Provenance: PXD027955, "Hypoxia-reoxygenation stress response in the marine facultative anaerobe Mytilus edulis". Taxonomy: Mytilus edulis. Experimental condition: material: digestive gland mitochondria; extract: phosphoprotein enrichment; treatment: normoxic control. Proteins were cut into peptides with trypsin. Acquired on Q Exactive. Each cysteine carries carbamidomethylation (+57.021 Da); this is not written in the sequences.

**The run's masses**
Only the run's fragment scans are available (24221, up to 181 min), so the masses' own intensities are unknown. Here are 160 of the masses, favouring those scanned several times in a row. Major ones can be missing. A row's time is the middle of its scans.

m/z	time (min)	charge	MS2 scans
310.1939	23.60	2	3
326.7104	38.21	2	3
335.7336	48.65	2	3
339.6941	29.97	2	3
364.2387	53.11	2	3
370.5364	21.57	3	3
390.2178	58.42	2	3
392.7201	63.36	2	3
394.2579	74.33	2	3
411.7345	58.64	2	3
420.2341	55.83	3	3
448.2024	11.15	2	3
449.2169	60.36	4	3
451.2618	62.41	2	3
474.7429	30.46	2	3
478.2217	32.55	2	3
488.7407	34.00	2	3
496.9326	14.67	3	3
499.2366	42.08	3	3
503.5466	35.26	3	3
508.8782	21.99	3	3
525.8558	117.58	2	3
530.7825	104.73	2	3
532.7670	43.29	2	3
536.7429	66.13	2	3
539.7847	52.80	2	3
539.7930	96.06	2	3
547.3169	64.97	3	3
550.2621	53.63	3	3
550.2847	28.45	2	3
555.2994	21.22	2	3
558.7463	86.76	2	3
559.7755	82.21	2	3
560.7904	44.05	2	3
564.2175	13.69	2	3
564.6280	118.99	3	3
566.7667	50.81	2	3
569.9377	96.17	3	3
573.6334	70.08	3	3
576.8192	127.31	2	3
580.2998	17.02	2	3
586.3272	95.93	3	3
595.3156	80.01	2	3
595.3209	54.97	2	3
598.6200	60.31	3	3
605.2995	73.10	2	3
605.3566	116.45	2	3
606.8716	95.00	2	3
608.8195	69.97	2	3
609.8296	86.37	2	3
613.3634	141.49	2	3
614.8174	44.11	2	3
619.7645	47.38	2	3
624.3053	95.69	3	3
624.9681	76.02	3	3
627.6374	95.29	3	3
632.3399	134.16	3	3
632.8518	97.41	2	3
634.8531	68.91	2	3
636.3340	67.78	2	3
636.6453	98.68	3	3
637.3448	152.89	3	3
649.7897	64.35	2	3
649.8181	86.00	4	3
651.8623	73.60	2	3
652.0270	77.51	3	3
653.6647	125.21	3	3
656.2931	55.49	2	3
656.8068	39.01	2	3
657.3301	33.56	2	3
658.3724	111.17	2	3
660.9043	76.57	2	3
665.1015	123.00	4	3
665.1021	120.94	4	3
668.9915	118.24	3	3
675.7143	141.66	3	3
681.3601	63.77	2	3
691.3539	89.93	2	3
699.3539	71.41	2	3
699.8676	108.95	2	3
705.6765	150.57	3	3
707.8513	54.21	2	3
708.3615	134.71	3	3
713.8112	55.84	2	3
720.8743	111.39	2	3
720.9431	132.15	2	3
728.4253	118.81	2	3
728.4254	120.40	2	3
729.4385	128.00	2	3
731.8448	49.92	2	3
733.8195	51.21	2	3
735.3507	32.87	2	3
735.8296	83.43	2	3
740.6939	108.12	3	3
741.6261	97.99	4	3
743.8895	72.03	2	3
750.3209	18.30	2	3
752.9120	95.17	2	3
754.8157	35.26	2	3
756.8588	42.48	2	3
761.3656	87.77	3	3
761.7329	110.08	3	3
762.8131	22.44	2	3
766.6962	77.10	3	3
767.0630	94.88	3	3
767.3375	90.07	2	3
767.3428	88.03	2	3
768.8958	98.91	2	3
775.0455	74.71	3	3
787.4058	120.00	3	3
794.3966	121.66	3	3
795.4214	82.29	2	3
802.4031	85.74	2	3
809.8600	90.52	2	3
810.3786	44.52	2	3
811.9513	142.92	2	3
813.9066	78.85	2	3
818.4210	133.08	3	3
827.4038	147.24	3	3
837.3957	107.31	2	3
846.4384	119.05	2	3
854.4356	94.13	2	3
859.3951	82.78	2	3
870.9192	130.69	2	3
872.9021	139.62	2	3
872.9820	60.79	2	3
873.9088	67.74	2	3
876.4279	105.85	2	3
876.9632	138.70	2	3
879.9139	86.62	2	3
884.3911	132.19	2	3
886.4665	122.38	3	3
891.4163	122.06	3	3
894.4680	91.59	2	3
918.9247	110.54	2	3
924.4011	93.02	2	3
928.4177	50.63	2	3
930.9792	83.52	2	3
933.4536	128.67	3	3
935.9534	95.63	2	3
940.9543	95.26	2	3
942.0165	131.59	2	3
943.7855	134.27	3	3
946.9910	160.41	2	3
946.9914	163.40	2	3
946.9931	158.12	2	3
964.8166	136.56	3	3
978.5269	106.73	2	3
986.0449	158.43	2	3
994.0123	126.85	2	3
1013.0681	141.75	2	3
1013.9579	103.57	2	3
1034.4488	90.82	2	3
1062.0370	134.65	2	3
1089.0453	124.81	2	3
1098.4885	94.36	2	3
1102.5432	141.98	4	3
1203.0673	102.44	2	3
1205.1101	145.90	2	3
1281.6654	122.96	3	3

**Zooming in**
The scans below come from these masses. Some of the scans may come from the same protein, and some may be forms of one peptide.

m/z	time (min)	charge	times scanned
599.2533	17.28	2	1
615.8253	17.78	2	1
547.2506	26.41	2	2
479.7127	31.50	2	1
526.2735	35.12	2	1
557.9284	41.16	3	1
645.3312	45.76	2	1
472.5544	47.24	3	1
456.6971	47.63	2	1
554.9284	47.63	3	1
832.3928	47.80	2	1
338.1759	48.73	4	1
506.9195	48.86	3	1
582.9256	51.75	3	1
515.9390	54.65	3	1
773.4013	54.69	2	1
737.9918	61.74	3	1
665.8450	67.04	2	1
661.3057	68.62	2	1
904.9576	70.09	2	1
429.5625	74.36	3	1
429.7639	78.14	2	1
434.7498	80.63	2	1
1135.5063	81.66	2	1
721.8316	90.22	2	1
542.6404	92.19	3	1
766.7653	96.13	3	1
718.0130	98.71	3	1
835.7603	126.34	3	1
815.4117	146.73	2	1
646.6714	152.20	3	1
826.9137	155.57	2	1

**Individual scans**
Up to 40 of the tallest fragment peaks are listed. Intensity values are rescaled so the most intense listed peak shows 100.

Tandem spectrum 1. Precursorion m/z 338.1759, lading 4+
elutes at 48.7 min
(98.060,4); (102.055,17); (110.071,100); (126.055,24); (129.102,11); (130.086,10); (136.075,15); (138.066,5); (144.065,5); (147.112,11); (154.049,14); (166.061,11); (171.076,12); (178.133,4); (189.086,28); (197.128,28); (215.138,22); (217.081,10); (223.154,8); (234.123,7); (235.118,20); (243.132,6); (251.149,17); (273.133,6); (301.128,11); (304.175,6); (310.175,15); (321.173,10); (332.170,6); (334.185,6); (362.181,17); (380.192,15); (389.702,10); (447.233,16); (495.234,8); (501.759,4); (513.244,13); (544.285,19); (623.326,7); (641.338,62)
Possible peptides:
#1 SELELHPPHYK (99%)
Protein: CYC1 (MEDL_29731, A0A8S3S9P6)
Fragment ions: 102.055: immonium E | 110.071: immonium H | 129.102: y1-H2O | 130.086: y1-NH3 | 136.075: immonium Y | 147.112: y1 | 189.086: a2 | 215.138: internal EL-CO | 217.081: b2 | 223.154: internal LH-CO | 235.118: internal HP | 243.132: internal EL | 251.149: internal LH | 273.133: internal HY-CO | 301.128: internal HY | 310.175: y2 | 321.173: y5++ | 332.170: internal HPP | 362.181: internal ELH-H2O | 380.192: internal ELH | 389.702: y6++ | 447.233: y3 | 495.234: internal PPHY | 501.759: y8-H2O++ | 544.285: y4 | 641.338: y5

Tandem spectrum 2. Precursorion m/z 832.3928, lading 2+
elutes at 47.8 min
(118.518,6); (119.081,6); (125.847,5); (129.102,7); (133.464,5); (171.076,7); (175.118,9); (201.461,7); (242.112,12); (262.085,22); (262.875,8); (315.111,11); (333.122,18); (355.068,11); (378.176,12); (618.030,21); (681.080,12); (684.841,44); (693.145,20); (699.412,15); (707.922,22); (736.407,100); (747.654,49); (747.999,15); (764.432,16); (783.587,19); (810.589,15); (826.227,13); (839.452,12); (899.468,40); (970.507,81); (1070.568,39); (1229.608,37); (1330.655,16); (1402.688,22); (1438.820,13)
Possible peptides:
#1 TCATCVAYPHEVVR at M+1 (99%)
Protein: SLC25A33_36 (MEDL_47110, A0A8S3TXB3)
Fragment ions: 175.118: y1 | 262.085: b2 | 315.111: b3-H2O | 333.122: b3 | 736.407: y6 | 899.468: y7 | 970.507: y8 | 1229.608: y10 | 1330.655: y11

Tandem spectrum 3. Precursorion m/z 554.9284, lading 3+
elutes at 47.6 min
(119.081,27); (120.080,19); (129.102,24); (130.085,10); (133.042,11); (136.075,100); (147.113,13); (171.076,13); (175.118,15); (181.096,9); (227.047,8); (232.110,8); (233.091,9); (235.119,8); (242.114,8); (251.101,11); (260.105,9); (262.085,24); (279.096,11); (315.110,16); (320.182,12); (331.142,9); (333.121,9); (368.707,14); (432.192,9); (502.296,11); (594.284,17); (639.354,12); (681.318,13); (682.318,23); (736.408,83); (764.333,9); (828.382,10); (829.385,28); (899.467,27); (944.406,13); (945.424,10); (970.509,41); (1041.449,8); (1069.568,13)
Possible peptides:
#1 TCATCVAYPHEVVR (99%)
Protein: SLC25A33_36 (MEDL_47110, A0A8S3TXB3)
Fragment ions: 133.042: immonium C(cam) | 136.075: immonium Y | 175.118: y1 | 232.110: internal CV-CO | 235.119: internal PH | 260.105: internal CV | 262.085: b2 | 315.110: b3-H2O | 320.182: y5++ | 331.142: internal CVA | 333.121: b3 | 368.707: y6++ | 432.192: internal ATCV | 502.296: y4 | 639.354: y5 | 736.408: y6 | 899.467: y7 | 970.509: y8 | 1069.568: y9

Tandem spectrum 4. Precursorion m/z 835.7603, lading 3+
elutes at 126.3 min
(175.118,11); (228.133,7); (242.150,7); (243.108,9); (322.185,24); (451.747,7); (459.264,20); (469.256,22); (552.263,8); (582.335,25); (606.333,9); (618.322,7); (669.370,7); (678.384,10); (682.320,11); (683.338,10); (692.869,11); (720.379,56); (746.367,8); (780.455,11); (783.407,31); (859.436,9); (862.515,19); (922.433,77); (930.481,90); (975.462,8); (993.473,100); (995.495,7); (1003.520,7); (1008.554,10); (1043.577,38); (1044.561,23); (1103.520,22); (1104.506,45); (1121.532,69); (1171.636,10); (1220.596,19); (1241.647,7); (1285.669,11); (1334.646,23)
Possible peptides:
#1 LAHFLSNFLQNVQASDNFGNLR (99%)
Protein: GPR158/179 extracellular domain-containing protein (MEDL_55765, A0A8S3UBG0)
Fragment ions: 175.118: y1 | 228.133: internal VQ | 242.150: internal LQ | 243.108: internal QN | 322.185: b3 | 459.264: y4 | 469.256: b4 | 552.263: y10-H2O++ | 582.335: b5 | 606.333: y5 | 669.370: b6 | 692.869: b12++ | 720.379: y6 | 783.407: b7 | 922.433: y8 | 930.481: b8 | 975.462: y9-H2O | 993.473: y9 | 1043.577: b9 | 1103.520: y10-H2O | 1104.506: y10-NH3 | 1121.532: y10 | 1171.636: b10 | 1220.596: y11 | 1285.669: b11 | 1334.646: y12

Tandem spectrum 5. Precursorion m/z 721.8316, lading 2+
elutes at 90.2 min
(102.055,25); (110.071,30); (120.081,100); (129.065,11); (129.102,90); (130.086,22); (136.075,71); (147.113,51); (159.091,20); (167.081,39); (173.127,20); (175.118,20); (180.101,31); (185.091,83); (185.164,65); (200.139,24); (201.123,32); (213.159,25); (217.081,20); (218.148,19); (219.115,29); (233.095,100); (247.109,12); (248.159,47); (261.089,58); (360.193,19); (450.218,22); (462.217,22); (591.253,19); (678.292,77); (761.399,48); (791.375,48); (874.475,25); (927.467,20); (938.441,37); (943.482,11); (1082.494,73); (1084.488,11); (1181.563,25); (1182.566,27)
Possible peptides:
#1 EMVGSFLSEDEAK at M+1 (99%)
Protein: CYC1 (MEDL_29731, A0A8S3S9P6)
Fragment ions: 102.055: a1 | 120.081: immonium F | 129.102: y1-H2O | 130.086: y1-NH3 | 147.113: y1 | 200.139: y2-H2O | 201.123: y2-NH3 | 217.081: internal SE | 218.148: y2 | 233.095: a2 | 261.089: b2 | 462.217: y4 | 591.253: y5 | 678.292: y6 | 791.375: y7 | 938.441: y8 | 1082.494: y10 | 1181.563: y11 | 1182.566: y11 isotope

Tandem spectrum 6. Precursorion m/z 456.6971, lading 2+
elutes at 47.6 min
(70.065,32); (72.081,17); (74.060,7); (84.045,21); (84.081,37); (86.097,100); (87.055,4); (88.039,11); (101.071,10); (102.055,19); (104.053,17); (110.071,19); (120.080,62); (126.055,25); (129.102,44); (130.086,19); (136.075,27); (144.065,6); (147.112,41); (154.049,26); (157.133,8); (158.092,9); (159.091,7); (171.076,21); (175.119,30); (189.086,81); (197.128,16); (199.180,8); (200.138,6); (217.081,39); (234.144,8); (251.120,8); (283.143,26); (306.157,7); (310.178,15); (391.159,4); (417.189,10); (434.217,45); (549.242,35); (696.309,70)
Possible peptides:
#1 SEFDQMR (99%)
Protein: GPR158/179 extracellular domain-containing protein (MEDL_55765, A0A8S3UBG0)
Fragment ions: 84.045: immonium E-H2O | 88.039: immonium D | 101.071: immonium Q | 102.055: immonium E | 104.053: immonium M | 120.080: immonium F | 158.092: y1-NH3 | 175.119: y1 | 189.086: a2 | 217.081: b2 | 306.157: y2 | 391.159: internal FDQ | 417.189: y3-NH3 | 434.217: y3 | 549.242: y4 | 696.309: y5

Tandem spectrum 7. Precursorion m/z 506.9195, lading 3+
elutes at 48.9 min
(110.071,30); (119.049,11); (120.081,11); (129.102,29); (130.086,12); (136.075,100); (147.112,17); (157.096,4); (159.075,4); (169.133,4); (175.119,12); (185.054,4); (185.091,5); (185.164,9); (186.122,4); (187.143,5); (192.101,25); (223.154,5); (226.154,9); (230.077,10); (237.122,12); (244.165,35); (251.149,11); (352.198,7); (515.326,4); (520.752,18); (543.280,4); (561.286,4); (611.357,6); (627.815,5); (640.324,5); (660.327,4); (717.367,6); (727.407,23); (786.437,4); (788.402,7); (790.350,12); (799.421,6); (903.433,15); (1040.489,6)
Possible peptides:
#1 YTTLHLNDESTPK (99%)
Protein: Protein FAM49 homolog,Protein FAM49A,Protein FAM49B (MEDL_47379, A0A8S3U1B7)
Fragment ions: 110.071: immonium H | 129.102: y1-H2O | 130.086: y1-NH3 | 136.075: immonium Y | 147.112: y1 | 223.154: internal LH-CO | 226.154: y2-H2O | 230.077: internal ND | 237.122: a2 | 244.165: y2 | 251.149: internal LH | 352.198: internal TLH | 520.752: y9++ | 543.280: y5-H2O | 561.286: y5 | 627.815: y11++ | 790.350: y7 | 903.433: y8 | 1040.489: y9

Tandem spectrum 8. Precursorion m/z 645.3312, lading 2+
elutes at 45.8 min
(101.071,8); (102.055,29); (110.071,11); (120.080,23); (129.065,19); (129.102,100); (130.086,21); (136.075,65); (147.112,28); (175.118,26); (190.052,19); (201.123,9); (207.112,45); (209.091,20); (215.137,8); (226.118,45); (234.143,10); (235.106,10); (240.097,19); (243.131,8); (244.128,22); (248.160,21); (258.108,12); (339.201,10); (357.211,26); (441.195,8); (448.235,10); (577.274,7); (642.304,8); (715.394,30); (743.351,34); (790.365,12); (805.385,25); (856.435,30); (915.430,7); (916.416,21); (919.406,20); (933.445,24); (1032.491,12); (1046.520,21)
Possible peptides:
#1 DKIQEVEAETK (99%)
Protein: Uncharacterized protein (MEDL_21085, A0A8S3RF65)
Fragment ions: 101.071: immonium Q | 102.055: immonium E | 129.102: y1-H2O | 130.086: y1-NH3 | 147.112: y1 | 226.118: b2-H2O | 244.128: b2 | 248.160: y2 | 339.201: b3-H2O | 357.211: b3 | 448.235: y4 | 577.274: y5 | 805.385: y7 | 915.430: y8-H2O | 916.416: y8-NH3 | 933.445: y8 | 1046.520: y9

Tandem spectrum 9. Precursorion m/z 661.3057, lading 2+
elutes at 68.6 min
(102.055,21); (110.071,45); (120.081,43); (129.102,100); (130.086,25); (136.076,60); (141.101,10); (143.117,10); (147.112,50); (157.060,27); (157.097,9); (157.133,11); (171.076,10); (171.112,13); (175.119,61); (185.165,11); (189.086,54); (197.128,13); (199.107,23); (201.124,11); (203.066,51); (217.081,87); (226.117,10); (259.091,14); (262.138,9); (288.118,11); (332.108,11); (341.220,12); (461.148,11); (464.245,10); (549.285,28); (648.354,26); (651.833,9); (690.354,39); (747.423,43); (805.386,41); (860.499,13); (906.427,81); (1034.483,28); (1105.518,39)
Possible peptides:
#1 SEAQTDTWLDR (99%)
Protein: alanine--tRNA ligase (MEDL_60425, A0A8S3UX67)
Fragment ions: 102.055: immonium E | 175.119: y1 | 189.086: a2 | 217.081: b2 | 288.118: b3 | 690.354: y5 | 805.386: y6 | 906.427: y7 | 1034.483: y8 | 1105.518: y9

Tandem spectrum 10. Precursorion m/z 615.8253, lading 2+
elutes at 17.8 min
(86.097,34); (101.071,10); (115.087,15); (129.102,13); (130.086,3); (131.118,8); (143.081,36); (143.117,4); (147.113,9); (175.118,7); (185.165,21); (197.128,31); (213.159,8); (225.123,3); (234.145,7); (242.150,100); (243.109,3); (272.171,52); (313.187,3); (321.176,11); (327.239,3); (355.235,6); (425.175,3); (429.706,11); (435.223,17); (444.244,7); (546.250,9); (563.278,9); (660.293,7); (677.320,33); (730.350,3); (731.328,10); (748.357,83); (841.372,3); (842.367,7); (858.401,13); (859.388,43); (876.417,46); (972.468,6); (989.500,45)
Possible peptides:
#1 AAVLQANQNSSK (99%)
Protein: protein-glutamine gamma-glutamyltransferase (MEDL_66631, A0A8S3VN96)
Fragment ions: 86.097: immonium L/I | 101.071: immonium Q | 115.087: a2 | 129.102: y1-H2O | 130.086: y1-NH3 | 143.081: b2 | 147.113: y1 | 185.165: internal VL-CO | 213.159: internal VL | 234.145: y2 | 242.150: b3 | 243.109: internal NQ | 313.187: internal LQA | 321.176: y3 | 327.239: a4 | 355.235: b4 | 429.706: y8-H2O++ | 435.223: y4 | 546.250: y5-NH3 | 563.278: y5 | 660.293: y6-NH3 | 677.320: y6 | 730.350: y7-H2O | 731.328: y7-NH3 | 748.357: y7 | 858.401: y8-H2O | 859.388: y8-NH3 | 876.417: y8 | 972.468: y9-NH3 | 989.500: y9

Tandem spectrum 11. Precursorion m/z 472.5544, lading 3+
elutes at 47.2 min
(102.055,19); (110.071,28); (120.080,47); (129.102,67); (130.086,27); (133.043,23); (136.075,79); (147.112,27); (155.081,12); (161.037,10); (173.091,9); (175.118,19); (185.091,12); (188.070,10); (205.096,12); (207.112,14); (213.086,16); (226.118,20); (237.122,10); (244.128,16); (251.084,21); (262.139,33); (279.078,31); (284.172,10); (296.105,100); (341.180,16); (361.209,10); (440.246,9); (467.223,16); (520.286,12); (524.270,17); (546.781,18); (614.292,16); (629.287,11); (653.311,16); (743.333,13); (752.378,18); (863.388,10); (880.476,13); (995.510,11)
Possible peptides:
#1 CYPDKVEYVDK (99%)
Protein: Vacuolar protein sorting-associated protein 35 (MEDL_10912, A0A8S3QNE7)
Fragment ions: 102.055: immonium E | 129.102: y1-H2O | 130.086: y1-NH3 | 133.043: a1 | 136.075: immonium Y | 147.112: y1 | 185.091: internal PD-CO | 213.086: internal PD | 244.128: y2-H2O | 262.139: y2 | 296.105: a2 | 341.180: internal PDK | 361.209: y3 | 440.246: internal PDKV | 524.270: y4 | 546.781: y9++ | 653.311: y5 | 752.378: y6 | 880.476: y7 | 995.510: y8

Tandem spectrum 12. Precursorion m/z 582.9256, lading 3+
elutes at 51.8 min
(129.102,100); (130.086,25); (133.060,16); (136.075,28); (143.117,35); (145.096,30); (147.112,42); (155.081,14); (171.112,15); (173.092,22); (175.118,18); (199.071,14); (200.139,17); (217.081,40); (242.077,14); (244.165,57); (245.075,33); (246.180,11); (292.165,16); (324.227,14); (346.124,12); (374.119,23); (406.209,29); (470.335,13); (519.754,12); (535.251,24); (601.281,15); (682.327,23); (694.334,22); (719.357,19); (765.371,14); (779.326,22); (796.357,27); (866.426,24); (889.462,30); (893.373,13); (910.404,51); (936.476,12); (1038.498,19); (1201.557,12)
Possible peptides:
#1 ATDEEYKNNFECVK (99%)
Protein: GPR158/179 extracellular domain-containing protein (MEDL_55765, A0A8S3UBG0)
Fragment ions: 129.102: y1-H2O | 130.086: y1-NH3 | 136.075: immonium Y | 145.096: a2 | 147.112: y1 | 155.081: b2-H2O | 173.092: b2 | 199.071: internal TD-H2O | 217.081: internal TD | 245.075: internal DE | 246.180: y2 | 292.165: internal YK | 346.124: internal TDE | 374.119: internal DEE | 406.209: y3 | 519.754: y8++ | 535.251: y4 | 601.281: y9++ | 682.327: y5 | 779.326: y6-NH3 | 796.357: y6 | 893.373: y7-NH3 | 910.404: y7 | 1038.498: y8 | 1201.557: y9

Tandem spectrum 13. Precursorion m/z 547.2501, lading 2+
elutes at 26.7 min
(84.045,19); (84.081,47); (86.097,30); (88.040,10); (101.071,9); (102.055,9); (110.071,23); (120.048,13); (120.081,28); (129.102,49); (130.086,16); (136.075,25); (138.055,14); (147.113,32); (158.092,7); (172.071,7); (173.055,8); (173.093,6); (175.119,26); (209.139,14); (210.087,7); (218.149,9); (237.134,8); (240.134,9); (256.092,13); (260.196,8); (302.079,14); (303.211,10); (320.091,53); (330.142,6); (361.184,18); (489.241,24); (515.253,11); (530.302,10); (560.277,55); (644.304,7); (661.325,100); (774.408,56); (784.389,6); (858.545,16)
Possible peptides: no peptide assigned

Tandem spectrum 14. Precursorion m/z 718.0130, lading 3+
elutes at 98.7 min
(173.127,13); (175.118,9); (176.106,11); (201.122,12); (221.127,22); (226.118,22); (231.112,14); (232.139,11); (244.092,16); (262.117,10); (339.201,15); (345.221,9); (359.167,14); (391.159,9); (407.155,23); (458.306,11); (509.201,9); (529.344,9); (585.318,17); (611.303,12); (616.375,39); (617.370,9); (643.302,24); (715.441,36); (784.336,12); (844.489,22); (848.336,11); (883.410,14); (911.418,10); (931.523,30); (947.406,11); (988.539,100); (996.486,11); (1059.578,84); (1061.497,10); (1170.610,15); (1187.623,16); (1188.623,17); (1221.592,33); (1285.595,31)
Possible peptides:
#1 VTFNEYLPQLVEQCHM(+15.99)K (90%)
Protein: protein-glutamine gamma-glutamyltransferase (MEDL_66631, A0A8S3VN96)
Fragment ions: 173.127: a2 | 201.122: b2 | 611.303: y10-CH4SO++ | 643.302: y10++ | 784.336: y6-CH4SO | 848.336: y6 | 883.410: y7-CH4SO | 947.406: y7 | 996.486: y8-CH4SO | 1221.592: y10-CH4SO | 1285.595: y10

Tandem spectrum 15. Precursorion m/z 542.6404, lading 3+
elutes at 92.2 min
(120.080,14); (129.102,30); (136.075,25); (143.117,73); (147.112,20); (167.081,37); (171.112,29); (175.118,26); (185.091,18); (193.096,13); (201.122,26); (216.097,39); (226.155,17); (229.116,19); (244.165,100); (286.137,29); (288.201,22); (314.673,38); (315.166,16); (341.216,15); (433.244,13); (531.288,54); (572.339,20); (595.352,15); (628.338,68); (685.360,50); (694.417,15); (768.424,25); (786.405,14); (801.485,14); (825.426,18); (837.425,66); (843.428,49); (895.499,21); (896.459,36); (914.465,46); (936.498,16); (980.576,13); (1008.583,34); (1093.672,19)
Possible peptides:
#1 EMLLRPDVVSQIPK at M+1 (60%)
#2 another sequence or form (40%)
Protein: GPR158/179 extracellular domain-containing protein (MEDL_55765, A0A8S3UBG0), if the peptide is right
Fragment ions: 129.102: y1-H2O | 147.112: y1 | 226.155: y2-H2O | 244.165: y2 | 572.339: y5 | 837.425: b7-H2O | 936.498: b8-H2O

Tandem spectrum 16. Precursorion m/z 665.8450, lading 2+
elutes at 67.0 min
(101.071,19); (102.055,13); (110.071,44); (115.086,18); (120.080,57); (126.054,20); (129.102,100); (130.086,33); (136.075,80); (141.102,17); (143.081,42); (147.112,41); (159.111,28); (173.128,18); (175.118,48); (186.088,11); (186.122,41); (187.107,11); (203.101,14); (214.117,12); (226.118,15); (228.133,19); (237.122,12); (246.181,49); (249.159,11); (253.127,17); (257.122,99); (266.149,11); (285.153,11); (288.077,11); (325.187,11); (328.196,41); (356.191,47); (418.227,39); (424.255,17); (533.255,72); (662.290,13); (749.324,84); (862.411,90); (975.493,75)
Possible peptides:
#1 AANVLLSEN(+0.98)GDVK (99%)
Protein: non-specific serine/threonine protein kinase (MEDL_63589, A0A8S3VAQ7)
Fragment ions: 102.055: immonium E | 115.086: a2 | 129.102: y1-H2O | 130.086: y1-NH3 | 143.081: b2 | 147.112: y1 | 186.088: internal AN | 186.122: internal NV-CO | 214.117: internal NV | 246.181: y2 | 257.122: b3 | 285.153: internal ANV | 328.196: a4 | 356.191: b4 | 418.227: y4 | 533.255: y5 | 662.290: y6 | 749.324: y7 | 862.411: y8 | 975.493: y9

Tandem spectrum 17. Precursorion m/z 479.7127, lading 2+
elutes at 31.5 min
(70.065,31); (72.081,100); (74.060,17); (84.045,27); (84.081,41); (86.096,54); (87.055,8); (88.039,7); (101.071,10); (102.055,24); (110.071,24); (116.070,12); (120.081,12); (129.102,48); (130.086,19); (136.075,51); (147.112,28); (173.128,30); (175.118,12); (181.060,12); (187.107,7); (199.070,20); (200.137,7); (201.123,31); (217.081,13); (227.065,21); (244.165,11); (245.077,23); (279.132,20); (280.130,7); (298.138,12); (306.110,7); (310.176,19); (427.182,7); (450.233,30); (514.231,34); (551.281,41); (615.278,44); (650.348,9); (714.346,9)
Possible peptides:
#1 EDVTGM(+15.99)YK (99%)
Protein: protein-glutamine gamma-glutamyltransferase (MEDL_66631, A0A8S3VN96)
Fragment ions: 72.081: immonium V | 74.060: immonium T | 84.045: immonium E-H2O | 84.081: immonium K-NH3 | 88.039: immonium D | 102.055: a1 | 129.102: y1-H2O | 130.086: y1-NH3 | 136.075: immonium Y | 147.112: y1 | 173.128: internal VT-CO | 201.123: internal VT | 217.081: a2 | 227.065: b2-H2O | 245.077: b2 | 306.110: internal TGM(+15.99) | 310.176: y2 | 427.182: b4-H2O | 450.233: y4-CH4SO | 514.231: y4 | 551.281: y5-CH4SO | 615.278: y5 | 650.348: y6-CH4SO | 714.346: y6

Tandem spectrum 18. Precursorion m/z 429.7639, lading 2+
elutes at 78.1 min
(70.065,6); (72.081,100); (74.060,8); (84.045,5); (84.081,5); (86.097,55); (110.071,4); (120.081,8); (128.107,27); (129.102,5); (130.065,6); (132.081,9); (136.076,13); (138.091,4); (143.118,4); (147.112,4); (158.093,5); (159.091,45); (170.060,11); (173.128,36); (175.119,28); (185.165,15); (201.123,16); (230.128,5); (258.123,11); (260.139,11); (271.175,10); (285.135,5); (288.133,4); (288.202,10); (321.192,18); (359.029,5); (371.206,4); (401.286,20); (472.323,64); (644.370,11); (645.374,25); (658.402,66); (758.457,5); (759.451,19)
Possible peptides:
#1 TVAWLIR (85%)
#2 another sequence or form (15%)
Protein: WDTC1 (MEDL_27444, A0A8S3RV12)
Fragment ions: 72.081: immonium V | 74.060: a1 | 86.097: immonium L/I | 158.093: y1-NH3 | 159.091: immonium W | 173.128: a2 | 175.119: y1 | 201.123: b2 | 230.128: internal AW-CO | 258.123: internal AW | 271.175: y2-NH3 | 288.202: y2 | 321.192: y5-NH3++ | 371.206: internal AWL | 401.286: y3 | 658.402: y5

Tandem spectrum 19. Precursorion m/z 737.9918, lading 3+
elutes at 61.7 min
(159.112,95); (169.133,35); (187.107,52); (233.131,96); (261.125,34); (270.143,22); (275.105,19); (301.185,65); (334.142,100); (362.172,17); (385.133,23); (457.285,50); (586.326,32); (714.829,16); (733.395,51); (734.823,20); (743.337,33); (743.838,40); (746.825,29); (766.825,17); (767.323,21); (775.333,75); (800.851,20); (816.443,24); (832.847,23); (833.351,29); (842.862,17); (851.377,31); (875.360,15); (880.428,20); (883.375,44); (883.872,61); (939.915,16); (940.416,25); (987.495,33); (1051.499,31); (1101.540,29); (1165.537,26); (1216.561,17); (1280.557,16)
Possible peptides:
#1 SVM(+15.99)ITDGPDDNGNM(+15.99)FERPGK (99%)
Protein: CYC1 (MEDL_29731, A0A8S3S9P6)
Fragment ions: 159.112: a2 | 187.107: b2 | 233.131: internal M(+15.99)I-CO | 261.125: internal M(+15.99)I | 270.143: b3-CH4SO | 301.185: y3 | 334.142: b3 | 362.172: internal M(+15.99)IT | 385.133: internal DGPD | 457.285: y4 | 586.326: y5 | 714.829: y13-CH4SO++ | 733.395: y6 | 743.337: y14-CH4SO++ | 743.838: y14-CH4SO++ isotope | 746.825: y13++ | 766.825: y14-NH3++ | 767.323: y14-NH3++ isotope | 775.333: y14++ | 800.851: y15-CH4SO++ | 832.847: y15++ | 833.351: y15++ isotope | 851.377: y16-CH4SO++ | 880.428: y7 | 883.375: y16++ | 883.872: y16++ isotope | 939.915: y17++ | 940.416: y17++ isotope | 987.495: y9-CH4SO | 1051.499: y9 | 1101.540: y10-CH4SO | 1165.537: y10 | 1216.561: y11-CH4SO | 1280.557: y11

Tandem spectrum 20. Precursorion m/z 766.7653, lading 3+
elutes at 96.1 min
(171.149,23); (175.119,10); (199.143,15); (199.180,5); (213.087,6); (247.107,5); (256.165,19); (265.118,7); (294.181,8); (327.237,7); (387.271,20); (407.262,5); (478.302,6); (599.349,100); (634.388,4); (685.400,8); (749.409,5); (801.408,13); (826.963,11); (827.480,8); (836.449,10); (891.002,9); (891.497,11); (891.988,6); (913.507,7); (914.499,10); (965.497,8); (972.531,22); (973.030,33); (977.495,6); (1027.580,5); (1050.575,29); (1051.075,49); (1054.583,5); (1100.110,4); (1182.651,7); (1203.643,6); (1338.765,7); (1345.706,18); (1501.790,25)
Possible peptides:
#1 VVGVYQGTRPTLLISDPDIVR (99%)
Protein: CYP3A (MEDL_63095, A0A8S3V4T9)
Fragment ions: 171.149: a2 | 175.119: y1 | 199.143: b2 | 213.087: internal DP | 256.165: b3 | 387.271: y3 | 599.349: y5 | 801.408: y7 | 826.963: y15++ | 891.002: y16++ | 891.497: y16++ isotope | 914.499: y8 | 972.531: y17++ | 973.030: y17++ isotope | 1027.580: y9 | 1050.575: y19++ | 1051.075: y19++ isotope | 1100.110: y20++ | 1338.765: y12

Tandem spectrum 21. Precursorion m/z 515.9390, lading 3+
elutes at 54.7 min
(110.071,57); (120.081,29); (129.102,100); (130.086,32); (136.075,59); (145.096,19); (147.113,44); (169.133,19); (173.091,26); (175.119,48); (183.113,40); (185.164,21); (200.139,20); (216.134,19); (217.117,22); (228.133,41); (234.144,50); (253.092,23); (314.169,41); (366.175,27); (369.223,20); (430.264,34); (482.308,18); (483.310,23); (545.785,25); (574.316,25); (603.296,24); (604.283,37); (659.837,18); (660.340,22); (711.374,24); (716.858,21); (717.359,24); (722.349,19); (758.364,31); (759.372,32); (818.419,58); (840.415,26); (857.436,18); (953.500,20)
Possible peptides:
#1 LNLDHLEHGSPVSK (99%)
Protein: Vacuolar protein sorting-associated protein 35 (MEDL_10912, A0A8S3QNE7)
Fragment ions: 110.071: immonium H | 129.102: y1-H2O | 130.086: y1-NH3 | 147.113: y1 | 200.139: a2 | 216.134: y2-H2O | 217.117: y2-NH3 | 228.133: b2 | 234.144: y2 | 253.092: internal DH | 366.175: internal LDH | 430.264: y4 | 545.785: y10++ | 574.316: y6 | 603.296: y11++ | 659.837: y12++ | 660.340: y12++ isotope | 711.374: y7 | 716.858: y13++ | 717.359: y13++ isotope | 840.415: y8 | 953.500: y9

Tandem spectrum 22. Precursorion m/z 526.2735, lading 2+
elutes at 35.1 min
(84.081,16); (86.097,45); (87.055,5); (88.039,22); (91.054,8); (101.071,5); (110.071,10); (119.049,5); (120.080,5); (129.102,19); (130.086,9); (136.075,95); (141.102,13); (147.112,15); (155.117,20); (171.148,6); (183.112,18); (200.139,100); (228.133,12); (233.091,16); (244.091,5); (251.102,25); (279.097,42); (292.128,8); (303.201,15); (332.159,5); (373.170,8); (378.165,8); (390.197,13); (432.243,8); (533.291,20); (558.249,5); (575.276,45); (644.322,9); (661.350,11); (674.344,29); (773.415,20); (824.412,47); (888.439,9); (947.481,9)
Possible peptides:
#1 NIYQTEGVK (99%)
Protein: SLC25A33_36 (MEDL_47110, A0A8S3TXB3)
Fragment ions: 84.081: immonium K-NH3 | 86.097: immonium L/I | 87.055: a1 | 101.071: immonium Q | 129.102: y1-H2O | 130.086: y1-NH3 | 136.075: immonium Y | 147.112: y1 | 200.139: a2 | 228.133: b2 | 292.128: internal YQ | 303.201: y3 | 432.243: y4 | 533.291: y5 | 644.322: y6-NH3 | 661.350: y6 | 824.412: y7

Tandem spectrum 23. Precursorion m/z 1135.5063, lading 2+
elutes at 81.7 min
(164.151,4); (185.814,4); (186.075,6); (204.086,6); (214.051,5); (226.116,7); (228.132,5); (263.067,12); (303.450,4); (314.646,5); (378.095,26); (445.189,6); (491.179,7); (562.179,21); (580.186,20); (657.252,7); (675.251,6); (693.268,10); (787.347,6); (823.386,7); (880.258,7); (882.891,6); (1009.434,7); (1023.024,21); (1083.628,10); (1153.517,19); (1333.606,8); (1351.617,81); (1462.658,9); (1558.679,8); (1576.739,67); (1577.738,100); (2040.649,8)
Possible peptides:
#1 MNPWYDFWLPDLDGQEDK at M+1 (35%)
#2 MN(+0.98)PWYDFWLPDLDGQEDK (10%)
#3 another sequence or form (55%)
Protein: a variant or close relative of GPR158/179 extracellular domain-containing protein (MEDL_55765, A0A8S3UBG0), if the peptide is right
Fragment ions under the best match: 675.251: b5-NH3 | 787.347: y7-NH3 | 1462.658: y12 | 1577.738: y13

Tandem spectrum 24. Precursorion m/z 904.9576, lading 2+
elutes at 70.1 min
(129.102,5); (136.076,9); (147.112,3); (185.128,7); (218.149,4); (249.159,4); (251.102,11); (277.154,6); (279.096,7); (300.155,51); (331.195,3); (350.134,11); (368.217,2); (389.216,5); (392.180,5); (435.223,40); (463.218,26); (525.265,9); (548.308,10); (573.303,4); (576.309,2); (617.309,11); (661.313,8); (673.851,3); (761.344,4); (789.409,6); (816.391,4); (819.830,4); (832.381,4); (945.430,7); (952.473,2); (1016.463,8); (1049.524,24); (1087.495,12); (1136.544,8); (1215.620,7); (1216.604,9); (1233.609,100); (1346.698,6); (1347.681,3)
Possible peptides:
#1 LADYIPSPYKNEEAAK (99%)
Protein: CYC1 (MEDL_29731, A0A8S3S9P6)
Fragment ions: 129.102: y1-H2O | 136.076: immonium Y | 147.112: y1 | 185.128: b2 | 218.149: y2 | 249.159: internal YI-CO | 251.102: internal DY-CO | 277.154: internal YI | 279.096: internal DY | 300.155: b3 | 350.134: internal ADY | 389.216: internal PYK | 392.180: internal DYI | 435.223: a4 | 463.218: b4 | 525.265: y9++ | 573.303: internal PSPYK | 617.309: y11++ | 661.313: y6 | 673.851: y12++ | 761.344: internal PYKNEE | 789.409: y7 | 952.473: y8 | 1049.524: y9 | 1233.609: y11 | 1346.698: y12

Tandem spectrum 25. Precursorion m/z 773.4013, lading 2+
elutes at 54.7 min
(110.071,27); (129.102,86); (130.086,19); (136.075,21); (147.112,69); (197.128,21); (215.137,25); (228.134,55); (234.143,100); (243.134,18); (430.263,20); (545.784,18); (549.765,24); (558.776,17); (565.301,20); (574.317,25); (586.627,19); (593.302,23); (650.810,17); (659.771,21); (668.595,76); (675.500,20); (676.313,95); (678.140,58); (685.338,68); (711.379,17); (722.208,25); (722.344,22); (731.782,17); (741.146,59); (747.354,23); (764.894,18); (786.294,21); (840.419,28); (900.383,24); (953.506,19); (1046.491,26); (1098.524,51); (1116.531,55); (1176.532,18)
Same neutral mass as scan 21, at another charge and at about the same time. Shared peaks include that scan's y1, y2, y4, y6, y7, y8, y9 and y10++.
Possible peptides:
#1 LNLDHLEHGSPVSK (99%)
Protein: Vacuolar protein sorting-associated protein 35 (MEDL_10912, A0A8S3QNE7)
Fragment ions: 110.071: immonium H | 129.102: y1-H2O | 130.086: y1-NH3 | 147.112: y1 | 197.128: internal PV | 215.137: internal LE-CO | 228.134: b2 | 234.143: y2 | 243.134: internal LE | 430.263: y4 | 545.784: y10++ | 549.765: b10-H2O++ | 558.776: b10++ | 574.317: y6 | 593.302: b5 | 711.379: y7 | 764.894: precursor-NH3++ | 840.419: y8 | 953.506: y9 | 1098.524: b10-H2O | 1116.531: b10

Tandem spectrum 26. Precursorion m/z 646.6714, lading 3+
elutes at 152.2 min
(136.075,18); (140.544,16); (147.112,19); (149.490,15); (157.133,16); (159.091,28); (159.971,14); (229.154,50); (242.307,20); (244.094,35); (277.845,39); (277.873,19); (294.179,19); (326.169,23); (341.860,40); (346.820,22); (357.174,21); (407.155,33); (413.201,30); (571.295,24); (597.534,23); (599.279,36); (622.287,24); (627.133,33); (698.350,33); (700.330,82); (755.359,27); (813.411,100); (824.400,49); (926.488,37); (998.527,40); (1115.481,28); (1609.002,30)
Possible peptides:
#1 SPLDWVGSVAILNEYFK (99%)
Protein: protein-glutamine gamma-glutamyltransferase (MEDL_66631, A0A8S3VN96)
Fragment ions: 136.075: immonium Y | 147.112: y1 | 159.091: immonium W | 244.094: internal NE | 294.179: y2 | 326.169: internal PLD | 357.174: internal LNE | 407.155: internal NEY | 413.201: b4 | 599.279: b5 | 698.350: b6 | 700.330: y5 | 755.359: b7 | 813.411: y6 | 824.400: b8-H2O | 926.488: y7

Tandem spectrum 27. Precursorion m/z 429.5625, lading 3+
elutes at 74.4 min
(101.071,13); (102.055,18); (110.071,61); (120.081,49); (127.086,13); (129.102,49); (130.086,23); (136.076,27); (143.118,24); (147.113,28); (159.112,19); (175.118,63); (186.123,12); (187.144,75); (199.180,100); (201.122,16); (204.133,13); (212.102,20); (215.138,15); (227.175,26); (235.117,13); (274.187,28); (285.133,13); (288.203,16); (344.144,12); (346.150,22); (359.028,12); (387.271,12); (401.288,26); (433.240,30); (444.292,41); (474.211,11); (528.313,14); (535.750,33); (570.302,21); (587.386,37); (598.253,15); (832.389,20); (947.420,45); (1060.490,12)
Possible peptides:
#1 ILLDDFHTGQK (95%)
Protein: ALG1 (MEDL_28205, A0A8S3S1B6)
Fragment ions: 101.071: immonium Q | 110.071: immonium H | 120.081: immonium F | 129.102: y1-H2O | 130.086: y1-NH3 | 147.113: y1 | 199.180: a2 | 227.175: b2 | 344.144: internal LDD | 433.240: y4 | 474.211: y8++ | 570.302: b5 | 832.389: y7 | 947.420: y8 | 1060.490: y9

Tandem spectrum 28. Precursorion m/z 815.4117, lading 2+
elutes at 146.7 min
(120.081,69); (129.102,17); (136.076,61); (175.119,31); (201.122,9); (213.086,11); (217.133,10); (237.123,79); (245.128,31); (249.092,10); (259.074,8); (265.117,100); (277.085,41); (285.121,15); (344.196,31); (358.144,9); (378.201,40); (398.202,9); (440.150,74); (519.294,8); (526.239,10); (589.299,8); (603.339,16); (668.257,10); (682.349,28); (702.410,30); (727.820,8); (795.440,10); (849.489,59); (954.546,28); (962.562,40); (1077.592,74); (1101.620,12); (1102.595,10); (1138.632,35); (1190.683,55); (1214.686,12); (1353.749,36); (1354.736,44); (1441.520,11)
Possible peptides:
#1 M(+15.99)EYLDLFVSEVLR (99%)
Protein: CYP3A (MEDL_63095, A0A8S3V4T9)
Fragment ions: 120.081: immonium F | 136.076: immonium Y | 175.119: y1 | 213.086: b2-CH4SO | 249.092: a2 | 259.074: b2-H2O | 277.085: b2 | 440.150: b3 | 603.339: y5 | 668.257: b5 | 702.410: y6 | 849.489: y7 | 962.562: y8 | 1077.592: y9 | 1190.683: y10 | 1353.749: y11

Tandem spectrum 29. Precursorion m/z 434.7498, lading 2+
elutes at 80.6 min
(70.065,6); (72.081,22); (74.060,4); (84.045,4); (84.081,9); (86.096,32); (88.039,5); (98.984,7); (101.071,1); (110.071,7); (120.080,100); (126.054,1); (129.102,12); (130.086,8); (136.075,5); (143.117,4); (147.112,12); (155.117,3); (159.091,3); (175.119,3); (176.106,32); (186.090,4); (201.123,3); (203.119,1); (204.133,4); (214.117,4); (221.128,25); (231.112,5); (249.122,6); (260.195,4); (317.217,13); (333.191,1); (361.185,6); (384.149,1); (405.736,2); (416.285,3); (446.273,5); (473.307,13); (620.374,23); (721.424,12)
Possible peptides:
#1 FTFGVGIK (99%)
Protein: GPR158/179 extracellular domain-containing protein (MEDL_55765, A0A8S3UBG0)
Fragment ions: 72.081: immonium V | 74.060: immonium T | 84.081: immonium K-NH3 | 86.096: immonium L/I | 120.080: immonium F | 129.102: y1-H2O | 130.086: y1-NH3 | 147.112: y1 | 214.117: internal GVG | 221.128: a2 | 231.112: b2-H2O | 249.122: b2 | 260.195: y2 | 317.217: y3 | 361.185: internal FGVG | 416.285: y4 | 473.307: y5 | 620.374: y6 | 721.424: y7

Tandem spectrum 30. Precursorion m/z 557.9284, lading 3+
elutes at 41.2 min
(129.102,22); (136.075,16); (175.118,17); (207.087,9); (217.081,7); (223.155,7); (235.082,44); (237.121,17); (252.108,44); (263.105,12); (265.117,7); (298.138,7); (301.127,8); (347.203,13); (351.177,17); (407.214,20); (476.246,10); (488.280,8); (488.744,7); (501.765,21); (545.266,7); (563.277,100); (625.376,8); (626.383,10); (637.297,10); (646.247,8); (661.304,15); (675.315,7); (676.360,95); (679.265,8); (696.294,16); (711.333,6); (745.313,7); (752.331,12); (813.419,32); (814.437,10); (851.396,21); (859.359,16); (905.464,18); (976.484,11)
Possible peptides:
#1 NHVTDEYHISETAR (99%)
Protein: protein-glutamine gamma-glutamyltransferase (MEDL_66631, A0A8S3VN96)
Fragment ions: 136.075: immonium Y | 175.118: y1 | 217.081: internal TD | 235.082: b2-NH3 | 252.108: b2 | 301.127: internal YH | 347.203: y3 | 351.177: b3 | 407.214: y7++ | 476.246: y4 | 488.744: y8++ | 545.266: y5-H2O | 563.277: y5 | 661.304: y11++ | 676.360: y6 | 679.265: b6-NH3 | 696.294: b6 | 813.419: y7 | 859.359: b7 | 976.484: y8

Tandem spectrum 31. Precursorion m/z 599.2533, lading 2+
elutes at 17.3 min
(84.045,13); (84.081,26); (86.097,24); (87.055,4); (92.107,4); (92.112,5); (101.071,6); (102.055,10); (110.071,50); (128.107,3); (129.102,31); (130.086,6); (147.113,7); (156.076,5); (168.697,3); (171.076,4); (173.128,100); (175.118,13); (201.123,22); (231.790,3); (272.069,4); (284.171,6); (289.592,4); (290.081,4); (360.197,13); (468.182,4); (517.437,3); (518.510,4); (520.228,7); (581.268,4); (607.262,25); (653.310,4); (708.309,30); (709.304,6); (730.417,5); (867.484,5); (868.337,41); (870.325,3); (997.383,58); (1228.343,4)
Possible peptides:
#1 SIECTSCGQR (99%)
Protein: ubiquitinyl hydrolase 1 (MEDL_57786, A0A8S3USM6)
Fragment ions: 84.045: immonium E-H2O | 86.097: immonium L/I | 101.071: immonium Q | 102.055: immonium E | 173.128: a2 | 175.118: y1 | 201.123: b2 | 272.069: internal EC-H2O | 290.081: internal EC | 360.197: y3 | 520.228: y4 | 607.262: y5 | 708.309: y6 | 868.337: y7 | 997.383: y8

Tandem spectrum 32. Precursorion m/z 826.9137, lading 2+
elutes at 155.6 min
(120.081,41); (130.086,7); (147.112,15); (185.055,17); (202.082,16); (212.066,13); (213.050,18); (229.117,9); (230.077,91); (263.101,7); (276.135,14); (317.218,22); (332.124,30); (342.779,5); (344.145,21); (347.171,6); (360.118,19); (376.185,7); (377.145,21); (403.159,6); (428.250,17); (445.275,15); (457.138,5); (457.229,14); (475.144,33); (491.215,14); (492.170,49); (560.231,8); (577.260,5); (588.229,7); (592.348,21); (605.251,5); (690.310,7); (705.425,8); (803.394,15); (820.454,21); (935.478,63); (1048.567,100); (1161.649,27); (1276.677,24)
Possible peptides:
#1 DNFDIIDDLFQAVK (99%)
Protein: GPR158/179 extracellular domain-containing protein (MEDL_55765, A0A8S3UBG0)
Fragment ions: 120.081: immonium F | 130.086: y1-NH3 | 147.112: y1 | 202.082: a2 | 212.066: b2-H2O | 213.050: b2-NH3 | 229.117: internal DI | 230.077: b2 | 263.101: internal FD | 276.135: internal FQ | 317.218: y3 | 344.145: internal IDD | 347.171: internal FQA | 360.118: b3-NH3 | 376.185: internal FDI | 377.145: b3 | 428.250: y4-NH3 | 445.275: y4 | 457.229: internal DIID | 475.144: b4-NH3 | 491.215: internal DDLF | 492.170: b4 | 577.260: a5 | 588.229: b5-NH3 | 592.348: y5 | 605.251: b5 | 705.425: y6 | 820.454: y7 | 935.478: y8 | 1048.567: y9 | 1161.649: y10 | 1276.677: y11

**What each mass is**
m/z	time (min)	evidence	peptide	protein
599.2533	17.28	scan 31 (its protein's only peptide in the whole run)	SIECTSCGQR	ubiquitinyl hydrolase 1 (A0A8S3USM6) (rests on one peptide)
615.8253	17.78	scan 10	AAVLQANQNSSK	protein-glutamine gamma-glutamyltransferase (A0A8S3VN96)
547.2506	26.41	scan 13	unknown	-
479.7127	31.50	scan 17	EDVTGM(+15.99)YK	protein-glutamine gamma-glutamyltransferase (A0A8S3VN96)
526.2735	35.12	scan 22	NIYQTEGVK	SLC25A33_36 (A0A8S3TXB3)
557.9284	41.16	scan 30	NHVTDEYHISETAR	protein-glutamine gamma-glutamyltransferase (A0A8S3VN96)
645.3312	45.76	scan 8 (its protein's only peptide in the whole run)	DKIQEVEAETK	Uncharacterized protein (A0A8S3RF65) (rests on one peptide)
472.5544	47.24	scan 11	CYPDKVEYVDK	Vacuolar protein sorting-associated protein 35 (A0A8S3QNE7)
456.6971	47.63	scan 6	SEFDQMR	GPR158/179 extracellular domain-containing protein (A0A8S3UBG0)
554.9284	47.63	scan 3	TCATCVAYPHEVVR	SLC25A33_36 (A0A8S3TXB3)
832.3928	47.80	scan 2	TCATCVAYPHEVVR at M+1	SLC25A33_36 (A0A8S3TXB3)
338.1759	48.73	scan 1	SELELHPPHYK	CYC1 (A0A8S3S9P6)
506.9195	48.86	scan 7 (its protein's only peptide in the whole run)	YTTLHLNDESTPK	Protein FAM49 homolog,Protein FAM49A,Protein FAM49B (A0A8S3U1B7) (rests on one peptide)
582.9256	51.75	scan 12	ATDEEYKNNFECVK	GPR158/179 extracellular domain-containing protein (A0A8S3UBG0)
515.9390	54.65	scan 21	LNLDHLEHGSPVSK	Vacuolar protein sorting-associated protein 35 (A0A8S3QNE7)
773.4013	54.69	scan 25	LNLDHLEHGSPVSK	Vacuolar protein sorting-associated protein 35 (A0A8S3QNE7)
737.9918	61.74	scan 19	SVM(+15.99)ITDGPDDNGNM(+15.99)FERPGK	CYC1 (A0A8S3S9P6)
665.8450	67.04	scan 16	AANVLLSEN(+0.98)GDVK	non-specific serine/threonine protein kinase (A0A8S3VAQ7)
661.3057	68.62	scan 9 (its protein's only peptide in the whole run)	SEAQTDTWLDR	alanine--tRNA ligase (A0A8S3UX67) (rests on one peptide)
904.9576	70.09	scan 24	LADYIPSPYKNEEAAK	CYC1 (A0A8S3S9P6)
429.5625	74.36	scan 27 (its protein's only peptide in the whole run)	ILLDDFHTGQK	ALG1 (A0A8S3S1B6) (rests on one peptide)
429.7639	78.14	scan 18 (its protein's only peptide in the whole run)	TVAWLIR	WDTC1 (A0A8S3RV12) (rests on one peptide)
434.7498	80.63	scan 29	FTFGVGIK	GPR158/179 extracellular domain-containing protein (A0A8S3UBG0)
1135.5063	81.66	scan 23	MNPWYDFWLPDLDGQEDK at M+1 (only a guess)	a variant or close relative of GPR158/179 extracellular domain-containing protein (A0A8S3UBG0), if the peptide is right
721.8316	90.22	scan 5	EMVGSFLSEDEAK at M+1	CYC1 (A0A8S3S9P6)
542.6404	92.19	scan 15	EMLLRPDVVSQIPK at M+1 (uncertain)	GPR158/179 extracellular domain-containing protein (A0A8S3UBG0), if the peptide is right
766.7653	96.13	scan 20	VVGVYQGTRPTLLISDPDIVR	CYP3A (A0A8S3V4T9)
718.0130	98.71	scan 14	VTFNEYLPQLVEQCHM(+15.99)K	protein-glutamine gamma-glutamyltransferase (A0A8S3VN96)
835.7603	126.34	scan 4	LAHFLSNFLQNVQASDNFGNLR	GPR158/179 extracellular domain-containing protein (A0A8S3UBG0)
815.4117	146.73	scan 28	M(+15.99)EYLDLFVSEVLR	CYP3A (A0A8S3V4T9)
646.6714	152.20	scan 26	SPLDWVGSVAILNEYFK	protein-glutamine gamma-glutamyltransferase (A0A8S3VN96)
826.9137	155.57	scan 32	DNFDIIDDLFQAVK	GPR158/179 extracellular domain-containing protein (A0A8S3UBG0)

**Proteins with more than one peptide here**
- Scans 1, 5, 19 and 24: 4 peptides of CYC1 (MEDL_29731, A0A8S3S9P6). These scans cover residues 65-75, 114-126 and 131-166 of its 305 residues.
- Scans 2, 3 and 22: 2 peptides of SLC25A33_36 (MEDL_47110, A0A8S3TXB3). These scans cover residues 187-195 and 252-265 of its 335 residues.
- Scans 4, 6, 12, 29 and 32: 5 peptides of GPR158/179 extracellular domain-containing protein (MEDL_55765, A0A8S3UBG0). These scans cover residues 4-17, 203-210, 369-382, 484-490 and 541-562 of its 850 residues. Scans 15 and 23 may belong here too.
- Scans 10, 14, 17, 26 and 30: 5 peptides of protein-glutamine gamma-glutamyltransferase (MEDL_66631, A0A8S3VN96). These scans cover residues 148-161, 349-365, 547-554, 564-575 and 660-676 of its 798 residues.
- Scans 11, 21 and 25: 2 peptides of Vacuolar protein sorting-associated protein 35 (MEDL_10912, A0A8S3QNE7). These scans cover residues 365-375 and 387-400 of its 799 residues.
- Scans 20 and 28: 2 peptides of CYP3A (MEDL_63095, A0A8S3V4T9). These scans cover residues 73-93 and 339-351 of its 482 residues.